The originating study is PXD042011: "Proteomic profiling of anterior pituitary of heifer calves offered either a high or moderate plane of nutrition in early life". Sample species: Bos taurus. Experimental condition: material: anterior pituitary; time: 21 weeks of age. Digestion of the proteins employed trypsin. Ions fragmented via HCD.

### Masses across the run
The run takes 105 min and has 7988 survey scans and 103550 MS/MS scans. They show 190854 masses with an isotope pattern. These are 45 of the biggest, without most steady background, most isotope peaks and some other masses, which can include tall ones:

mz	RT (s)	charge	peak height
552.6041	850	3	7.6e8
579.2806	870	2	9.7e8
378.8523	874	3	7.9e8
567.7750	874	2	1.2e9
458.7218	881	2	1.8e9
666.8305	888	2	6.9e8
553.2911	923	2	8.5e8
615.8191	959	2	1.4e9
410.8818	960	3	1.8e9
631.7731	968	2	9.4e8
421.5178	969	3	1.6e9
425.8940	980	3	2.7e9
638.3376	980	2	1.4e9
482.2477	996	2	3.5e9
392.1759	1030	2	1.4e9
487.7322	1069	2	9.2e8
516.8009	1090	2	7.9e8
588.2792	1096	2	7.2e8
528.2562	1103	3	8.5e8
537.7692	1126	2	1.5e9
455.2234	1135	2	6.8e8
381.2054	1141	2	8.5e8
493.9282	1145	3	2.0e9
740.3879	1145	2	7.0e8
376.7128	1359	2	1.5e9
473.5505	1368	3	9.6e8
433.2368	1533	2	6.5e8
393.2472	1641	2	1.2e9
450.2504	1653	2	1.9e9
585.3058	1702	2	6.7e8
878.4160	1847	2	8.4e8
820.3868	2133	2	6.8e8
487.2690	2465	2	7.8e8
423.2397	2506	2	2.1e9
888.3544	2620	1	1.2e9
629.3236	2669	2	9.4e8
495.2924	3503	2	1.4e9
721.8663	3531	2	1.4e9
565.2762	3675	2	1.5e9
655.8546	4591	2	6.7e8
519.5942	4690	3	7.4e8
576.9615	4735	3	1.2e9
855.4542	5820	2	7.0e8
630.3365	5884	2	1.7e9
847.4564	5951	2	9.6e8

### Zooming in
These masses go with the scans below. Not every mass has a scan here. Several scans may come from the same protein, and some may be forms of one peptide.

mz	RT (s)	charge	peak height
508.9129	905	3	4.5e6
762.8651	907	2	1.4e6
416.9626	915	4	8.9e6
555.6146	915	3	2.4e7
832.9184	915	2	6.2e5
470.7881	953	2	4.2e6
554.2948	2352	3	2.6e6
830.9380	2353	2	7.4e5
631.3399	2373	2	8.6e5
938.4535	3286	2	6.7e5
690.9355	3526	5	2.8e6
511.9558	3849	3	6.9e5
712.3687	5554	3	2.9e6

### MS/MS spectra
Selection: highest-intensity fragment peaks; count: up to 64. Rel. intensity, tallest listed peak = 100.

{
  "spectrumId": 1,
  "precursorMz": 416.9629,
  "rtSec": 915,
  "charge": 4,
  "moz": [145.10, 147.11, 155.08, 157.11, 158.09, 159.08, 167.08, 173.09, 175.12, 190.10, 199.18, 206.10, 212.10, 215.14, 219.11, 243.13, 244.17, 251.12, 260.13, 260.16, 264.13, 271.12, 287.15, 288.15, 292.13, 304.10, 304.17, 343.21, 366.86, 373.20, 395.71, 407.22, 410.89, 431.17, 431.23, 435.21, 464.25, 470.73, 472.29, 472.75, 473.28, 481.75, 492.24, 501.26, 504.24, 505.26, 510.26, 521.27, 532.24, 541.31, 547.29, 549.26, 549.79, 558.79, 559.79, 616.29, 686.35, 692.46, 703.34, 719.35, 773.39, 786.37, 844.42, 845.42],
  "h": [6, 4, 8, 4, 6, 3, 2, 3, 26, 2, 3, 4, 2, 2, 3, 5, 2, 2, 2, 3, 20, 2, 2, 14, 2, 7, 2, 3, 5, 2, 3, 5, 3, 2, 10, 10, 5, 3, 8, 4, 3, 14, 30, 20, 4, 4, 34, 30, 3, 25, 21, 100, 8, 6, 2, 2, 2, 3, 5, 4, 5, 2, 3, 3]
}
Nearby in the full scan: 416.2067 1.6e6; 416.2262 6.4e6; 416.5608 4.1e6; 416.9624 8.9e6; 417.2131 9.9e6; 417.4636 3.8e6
Sequence: RMFGGPGTASRPSSTR
ID confidence: secure, 99%
Assignments: TA-CO internal = 145.10 | GP internal = 155.08 | y1-H2O = 157.11 | y1-NH3 = 158.09 | GT internal = 159.08 | TA internal = 173.09 | y1 = 175.12 | GGP internal = 212.10 | TAS internal = 260.13 | a2 = 260.16 | b2-NH3 = 271.12 | b2 = 288.15 | y7²⁺ = 395.71 | a3 = 407.22 | y8²⁺ = 431.23 | b3 = 435.21 | a4 = 464.25 | y9-H2O²⁺ = 472.75 | y9²⁺ = 481.75 | b4 = 492.24 | y10-H2O²⁺ = 501.26 | y10²⁺ = 510.26 | a5 = 521.27 | y5 = 547.29 | b5 = 549.26 | y11-H2O²⁺ = 549.79 | y11²⁺ = 558.79 | b11²⁺ = 559.79 | y6-NH3 = 686.35 | b7 = 703.34 | y7-NH3 = 773.39 | b8-H2O = 786.37 | y8-NH3 = 844.42 | y8-NH3 iso1 = 845.42

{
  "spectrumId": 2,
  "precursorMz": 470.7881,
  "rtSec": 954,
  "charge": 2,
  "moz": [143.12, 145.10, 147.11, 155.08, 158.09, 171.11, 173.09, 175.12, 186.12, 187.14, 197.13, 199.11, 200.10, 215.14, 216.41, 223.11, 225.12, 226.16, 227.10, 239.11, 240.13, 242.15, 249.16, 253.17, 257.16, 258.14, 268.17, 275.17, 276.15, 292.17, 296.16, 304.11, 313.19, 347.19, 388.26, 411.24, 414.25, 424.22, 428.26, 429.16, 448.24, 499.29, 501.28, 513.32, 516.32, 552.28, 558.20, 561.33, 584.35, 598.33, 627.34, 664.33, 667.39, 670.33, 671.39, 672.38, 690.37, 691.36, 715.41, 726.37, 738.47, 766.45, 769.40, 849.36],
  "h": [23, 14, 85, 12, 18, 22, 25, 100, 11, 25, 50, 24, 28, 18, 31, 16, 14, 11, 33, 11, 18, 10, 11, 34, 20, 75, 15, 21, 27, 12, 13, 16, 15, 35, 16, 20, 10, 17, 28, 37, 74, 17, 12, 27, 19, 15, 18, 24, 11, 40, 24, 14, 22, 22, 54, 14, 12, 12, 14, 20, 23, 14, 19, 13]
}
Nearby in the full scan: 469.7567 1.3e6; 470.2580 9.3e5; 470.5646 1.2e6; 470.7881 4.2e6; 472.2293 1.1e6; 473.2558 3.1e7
Sequence: LRSGVPGVR
ID confidence: secure, 99%
Assignments: y1-NH3 = 158.09 | y1 = 175.12 | b2-NH3 = 253.17 | b5²⁺ = 257.16 | y4-NH3 = 411.24 | b4 = 414.25 | y4 = 428.26 | b5 = 513.32 | y6 = 584.35 | b7 = 667.39 | y7 = 671.39 | a8 = 738.47 | b8 = 766.45

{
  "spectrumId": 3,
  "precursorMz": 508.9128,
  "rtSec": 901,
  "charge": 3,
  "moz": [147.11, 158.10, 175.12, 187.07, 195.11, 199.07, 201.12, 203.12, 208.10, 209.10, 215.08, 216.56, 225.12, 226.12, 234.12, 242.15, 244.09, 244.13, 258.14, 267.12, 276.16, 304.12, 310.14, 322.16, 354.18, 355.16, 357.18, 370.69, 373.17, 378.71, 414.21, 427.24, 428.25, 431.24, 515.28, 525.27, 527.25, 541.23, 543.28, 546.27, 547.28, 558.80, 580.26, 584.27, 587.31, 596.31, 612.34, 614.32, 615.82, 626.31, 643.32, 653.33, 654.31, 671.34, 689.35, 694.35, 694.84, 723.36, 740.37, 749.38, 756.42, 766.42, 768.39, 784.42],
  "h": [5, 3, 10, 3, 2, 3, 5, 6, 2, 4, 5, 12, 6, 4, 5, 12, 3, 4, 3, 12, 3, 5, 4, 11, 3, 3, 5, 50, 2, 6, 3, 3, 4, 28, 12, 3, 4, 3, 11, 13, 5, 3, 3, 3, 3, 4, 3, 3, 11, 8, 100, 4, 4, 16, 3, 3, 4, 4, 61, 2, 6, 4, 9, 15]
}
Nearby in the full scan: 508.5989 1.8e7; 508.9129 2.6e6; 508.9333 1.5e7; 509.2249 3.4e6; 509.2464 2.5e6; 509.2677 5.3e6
Against scan 1, the neutral mass is about 140.11 Da lighter. Shared peaks include that scan's y1, y5, y8²⁺ and y11²⁺.
Sequence: M(+15.99)FGGPGTASRPSSTR
ID confidence: probable, 90%
Assignments: y1-NH3 = 158.10 | y1 = 175.12 | a2 = 267.12 | y8²⁺ = 431.24 | y5 = 547.28 | y11²⁺ = 558.80 | y12²⁺ = 587.31 | y13²⁺ = 615.82 | y14²⁺ = 689.35

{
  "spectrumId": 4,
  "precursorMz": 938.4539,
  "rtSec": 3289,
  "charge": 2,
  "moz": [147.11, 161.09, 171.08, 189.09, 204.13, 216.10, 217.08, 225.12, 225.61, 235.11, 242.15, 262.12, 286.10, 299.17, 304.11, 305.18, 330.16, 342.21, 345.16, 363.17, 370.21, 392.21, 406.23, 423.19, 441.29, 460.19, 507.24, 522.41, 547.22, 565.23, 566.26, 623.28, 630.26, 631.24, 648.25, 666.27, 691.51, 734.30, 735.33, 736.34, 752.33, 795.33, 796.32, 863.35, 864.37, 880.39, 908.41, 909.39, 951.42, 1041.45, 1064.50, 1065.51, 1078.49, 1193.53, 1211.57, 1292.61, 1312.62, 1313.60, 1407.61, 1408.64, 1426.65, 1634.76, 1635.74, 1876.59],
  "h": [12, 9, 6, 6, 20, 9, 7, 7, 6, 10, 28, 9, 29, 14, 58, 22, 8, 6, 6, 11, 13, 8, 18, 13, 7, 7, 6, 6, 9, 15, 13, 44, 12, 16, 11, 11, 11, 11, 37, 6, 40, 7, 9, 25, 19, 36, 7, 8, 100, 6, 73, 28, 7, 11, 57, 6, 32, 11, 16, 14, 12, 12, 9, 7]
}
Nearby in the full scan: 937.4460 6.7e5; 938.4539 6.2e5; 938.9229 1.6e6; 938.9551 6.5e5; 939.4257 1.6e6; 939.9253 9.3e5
Sequence: LQGAVDVDTLEPMDASSK
ID confidence: secure, 99%
Assignments: y1 = 147.11 | b2-NH3 = 225.12 | b2 = 242.15 | b3 = 299.17 | a4 = 342.21 | b4 = 370.21 | y4 = 392.21 | y5 = 507.24 | y7 = 735.33 | y8 = 864.37 | y10 = 1078.49 | y11 = 1193.53 | y12 = 1292.61 | y13 = 1407.61 | y16 = 1634.76
Probable co-eluting peptide: TSDFNTFLAQEGC(+57.02)TTGK, 2+, precursor 938.92. Ions: b2 = 189.09 | y2 = 204.13 | y3 = 305.18 | y4 = 406.23 | b5 = 565.23 | y5 = 566.26 | y6 = 623.28 | b6 = 666.27 | y7 = 752.33 | y8 = 880.39 | y9 = 951.42 | y10 = 1064.50 | y11 = 1211.57 | y12 = 1312.62

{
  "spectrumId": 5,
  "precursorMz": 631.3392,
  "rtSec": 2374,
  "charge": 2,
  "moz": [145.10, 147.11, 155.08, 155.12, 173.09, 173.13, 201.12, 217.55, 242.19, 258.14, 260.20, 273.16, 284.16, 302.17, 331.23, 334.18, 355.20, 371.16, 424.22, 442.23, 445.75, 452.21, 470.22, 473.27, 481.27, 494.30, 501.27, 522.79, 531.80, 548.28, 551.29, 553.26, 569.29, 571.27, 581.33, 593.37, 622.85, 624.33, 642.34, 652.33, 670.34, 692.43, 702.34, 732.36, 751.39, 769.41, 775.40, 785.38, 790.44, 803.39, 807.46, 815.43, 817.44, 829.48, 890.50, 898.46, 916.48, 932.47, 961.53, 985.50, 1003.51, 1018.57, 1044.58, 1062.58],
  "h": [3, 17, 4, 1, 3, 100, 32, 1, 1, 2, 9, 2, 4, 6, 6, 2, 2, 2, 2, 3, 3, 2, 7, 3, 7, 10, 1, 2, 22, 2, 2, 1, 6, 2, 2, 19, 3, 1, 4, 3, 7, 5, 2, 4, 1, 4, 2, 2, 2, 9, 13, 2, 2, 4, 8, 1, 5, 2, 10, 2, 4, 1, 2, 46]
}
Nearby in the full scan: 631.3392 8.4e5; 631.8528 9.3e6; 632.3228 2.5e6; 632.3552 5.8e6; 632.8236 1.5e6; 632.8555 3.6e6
Sequence: SLKESETLPEK isolated at M+1
ID confidence: uncertain, 55%
Assignments: y1 = 147.11 | a2 = 173.13 | b2 = 201.12 | y2-H2O = 258.14 | y3-H2O = 355.20 | b7 = 775.40 | y8 = 932.47 | b9 = 985.50

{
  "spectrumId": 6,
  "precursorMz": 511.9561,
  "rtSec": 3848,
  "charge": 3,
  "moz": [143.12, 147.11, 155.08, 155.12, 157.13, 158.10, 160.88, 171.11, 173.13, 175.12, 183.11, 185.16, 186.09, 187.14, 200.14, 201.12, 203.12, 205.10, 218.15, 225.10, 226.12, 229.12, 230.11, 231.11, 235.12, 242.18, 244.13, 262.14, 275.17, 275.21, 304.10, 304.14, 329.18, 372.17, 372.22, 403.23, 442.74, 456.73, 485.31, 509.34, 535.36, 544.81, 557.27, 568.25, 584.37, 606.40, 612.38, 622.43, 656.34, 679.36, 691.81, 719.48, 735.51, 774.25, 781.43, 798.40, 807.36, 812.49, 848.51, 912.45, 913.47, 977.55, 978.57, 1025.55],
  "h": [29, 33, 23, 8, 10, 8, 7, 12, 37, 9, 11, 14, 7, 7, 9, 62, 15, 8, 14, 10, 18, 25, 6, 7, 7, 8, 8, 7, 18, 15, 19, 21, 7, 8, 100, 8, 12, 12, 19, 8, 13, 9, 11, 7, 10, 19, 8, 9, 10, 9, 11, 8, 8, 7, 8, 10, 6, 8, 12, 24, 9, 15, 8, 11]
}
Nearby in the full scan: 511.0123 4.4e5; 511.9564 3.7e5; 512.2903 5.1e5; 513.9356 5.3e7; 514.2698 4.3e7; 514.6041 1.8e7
Sequence: VESLQEEIAFLKK
ID confidence: probable, 90%
Assignments: y1 = 147.11 | a2 = 201.12 | b2 = 229.12 | y2 = 275.21 | SLQ internal = 329.18 | EEI internal = 372.17 | y4 = 535.36 | y9-NH3²⁺ = 544.81 | y5 = 606.40 | y6 = 719.48 | y7 = 848.51 | y8 = 977.55

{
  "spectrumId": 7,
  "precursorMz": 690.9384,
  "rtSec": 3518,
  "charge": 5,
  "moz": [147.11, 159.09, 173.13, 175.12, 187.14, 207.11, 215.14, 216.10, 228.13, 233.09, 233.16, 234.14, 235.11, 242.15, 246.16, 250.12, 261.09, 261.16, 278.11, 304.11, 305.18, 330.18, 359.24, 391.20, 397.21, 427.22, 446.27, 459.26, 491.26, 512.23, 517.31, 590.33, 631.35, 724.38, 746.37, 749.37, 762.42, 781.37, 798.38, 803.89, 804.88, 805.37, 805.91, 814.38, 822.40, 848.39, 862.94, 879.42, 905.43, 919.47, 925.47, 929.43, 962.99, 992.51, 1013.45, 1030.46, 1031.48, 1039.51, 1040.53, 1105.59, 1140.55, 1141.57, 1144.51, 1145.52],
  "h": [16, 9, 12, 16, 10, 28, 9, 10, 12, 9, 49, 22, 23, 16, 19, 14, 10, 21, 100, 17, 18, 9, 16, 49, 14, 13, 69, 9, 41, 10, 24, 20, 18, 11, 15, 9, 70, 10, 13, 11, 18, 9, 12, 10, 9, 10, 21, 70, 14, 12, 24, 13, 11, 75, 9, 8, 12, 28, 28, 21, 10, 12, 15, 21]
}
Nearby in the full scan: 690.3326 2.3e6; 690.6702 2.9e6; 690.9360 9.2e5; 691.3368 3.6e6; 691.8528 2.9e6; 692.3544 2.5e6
Sequence: LQEEM(+57.02)LQREEAESTLQSFRQDVDNASLAR
ID confidence: outside chance, 10%
Other candidates: LQE(+57.02)EMLQREEAESTLQSFRQDVDNASLAR - outside chance, 5%; LQEE(+57.02)MLQREEAESTLQSFRQDVDNASLAR - outside chance, 5%; LQEEMLQREE(+57.02)AESTLQSFRQDVDNASLAR - outside chance, 5%
Assignments for the leading candidate: y1 = 175.12 | b2 = 242.15 | y2 = 246.16 | y3 = 359.24 | y4 = 446.27 | y5 = 517.31 | y6 = 631.35 | y7 = 746.37 | y14²⁺ = 803.89 | b7 = 929.43 | b17²⁺ = 1030.46 | b26³⁺ = 1031.48

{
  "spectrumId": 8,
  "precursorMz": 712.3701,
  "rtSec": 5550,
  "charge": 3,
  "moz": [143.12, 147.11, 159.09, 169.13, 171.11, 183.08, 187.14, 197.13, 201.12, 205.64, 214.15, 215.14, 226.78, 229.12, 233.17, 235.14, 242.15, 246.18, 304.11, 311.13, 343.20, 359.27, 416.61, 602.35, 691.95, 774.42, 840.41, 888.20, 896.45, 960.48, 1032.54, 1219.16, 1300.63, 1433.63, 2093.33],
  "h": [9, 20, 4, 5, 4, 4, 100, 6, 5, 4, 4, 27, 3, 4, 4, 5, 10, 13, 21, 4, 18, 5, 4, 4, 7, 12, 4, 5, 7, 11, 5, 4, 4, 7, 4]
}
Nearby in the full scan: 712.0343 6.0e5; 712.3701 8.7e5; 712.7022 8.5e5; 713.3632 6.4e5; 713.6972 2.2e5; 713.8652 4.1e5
Sequence: TLQLLMDRVDEMSQDIVK isolated at M+1
ID confidence: probable, 90%
Assignments: y1 = 147.11 | a2 = 187.14 | b2-H2O = 197.13 | DI-CO internal = 201.12 | LQ-CO internal = 214.15 | b2 = 215.14 | DI internal = 229.12 | LQ internal = 242.15 | y2 = 246.18 | b3 = 343.20 | y3 = 359.27 | y5 = 602.35 | y15²⁺ = 896.45 | y16²⁺ = 960.48

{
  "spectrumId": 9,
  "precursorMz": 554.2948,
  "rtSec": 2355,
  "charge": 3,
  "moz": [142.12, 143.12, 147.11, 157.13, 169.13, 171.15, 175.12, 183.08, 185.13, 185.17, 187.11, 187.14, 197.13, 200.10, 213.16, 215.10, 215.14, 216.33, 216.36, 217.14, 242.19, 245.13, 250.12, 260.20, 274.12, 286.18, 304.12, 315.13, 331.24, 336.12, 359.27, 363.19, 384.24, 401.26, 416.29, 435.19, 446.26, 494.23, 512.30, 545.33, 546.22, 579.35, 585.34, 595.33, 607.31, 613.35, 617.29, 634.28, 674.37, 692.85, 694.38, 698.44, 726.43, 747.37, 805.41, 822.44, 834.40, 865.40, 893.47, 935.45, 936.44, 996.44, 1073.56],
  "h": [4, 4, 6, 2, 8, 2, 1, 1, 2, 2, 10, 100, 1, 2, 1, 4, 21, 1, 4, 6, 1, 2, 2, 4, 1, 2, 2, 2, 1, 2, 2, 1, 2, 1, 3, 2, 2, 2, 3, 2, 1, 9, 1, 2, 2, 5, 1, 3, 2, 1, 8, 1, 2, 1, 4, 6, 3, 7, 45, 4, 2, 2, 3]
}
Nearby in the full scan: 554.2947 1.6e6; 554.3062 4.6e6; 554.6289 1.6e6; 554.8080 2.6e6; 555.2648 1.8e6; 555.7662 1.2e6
Sequence: RQVQTLTC(+57.02)EVDALK
ID confidence: probable, 90%
Assignments: y1 = 147.11 | y2-H2O = 242.19 | y2 = 260.20 | y3 = 331.24 | b3 = 384.24 | y4 = 446.26 | b4 = 512.30 | y5 = 545.33 | a5 = 585.34 | b5-H2O = 595.33 | b5 = 613.35 | y6 = 674.37 | a6 = 698.44 | b6 = 726.43 | y7 = 834.40 | y8 = 935.45
Probable co-eluting peptide: TIAQDYGVLK, 2+, precursor 554.31. Ions: b2 = 215.14 | b3 = 286.18 | y3 = 359.27 | y4 = 416.29 | y5 = 579.35 | y6 = 694.38 | y7 = 822.44 | y8 = 893.47

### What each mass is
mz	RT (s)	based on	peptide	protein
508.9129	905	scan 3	M(+15.99)FGGPGTASRPSSTR	VIM
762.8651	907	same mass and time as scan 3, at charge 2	M(+15.99)FGGPGTASRPSSTR	VIM
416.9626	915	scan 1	RMFGGPGTASRPSSTR	VIM
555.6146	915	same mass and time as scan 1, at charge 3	RMFGGPGTASRPSSTR	VIM
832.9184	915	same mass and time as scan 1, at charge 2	RMFGGPGTASRPSSTR	VIM
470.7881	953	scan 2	LRSGVPGVR	VIM
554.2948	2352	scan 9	RQVQTLTC(+57.02)EVDALK	VIM
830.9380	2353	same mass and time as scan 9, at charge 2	RQVQTLTC(+57.02)EVDALK	VIM
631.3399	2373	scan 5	SLKESETLPEK isolated at M+1 (uncertain)	CAVIN1, if the peptide is right
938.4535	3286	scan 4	LQGAVDVDTLEPMDASSK	BAIAP3
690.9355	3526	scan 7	LQEEM(+57.02)LQREEAESTLQSFRQDVDNASLAR (only a guess)	VIM, if the peptide is right
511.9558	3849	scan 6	VESLQEEIAFLKK	VIM
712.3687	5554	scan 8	TLQLLMDRVDEMSQDIVK isolated at M+1	EIF3H

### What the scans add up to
- Scans 1, 2, 3, 6 and 9: 5 peptides of Vimentin (VIM, P48616). These scans cover residues 13-28, 70-78, 224-236 and 321-334 of its 466 residues. Scan 7 may belong here too.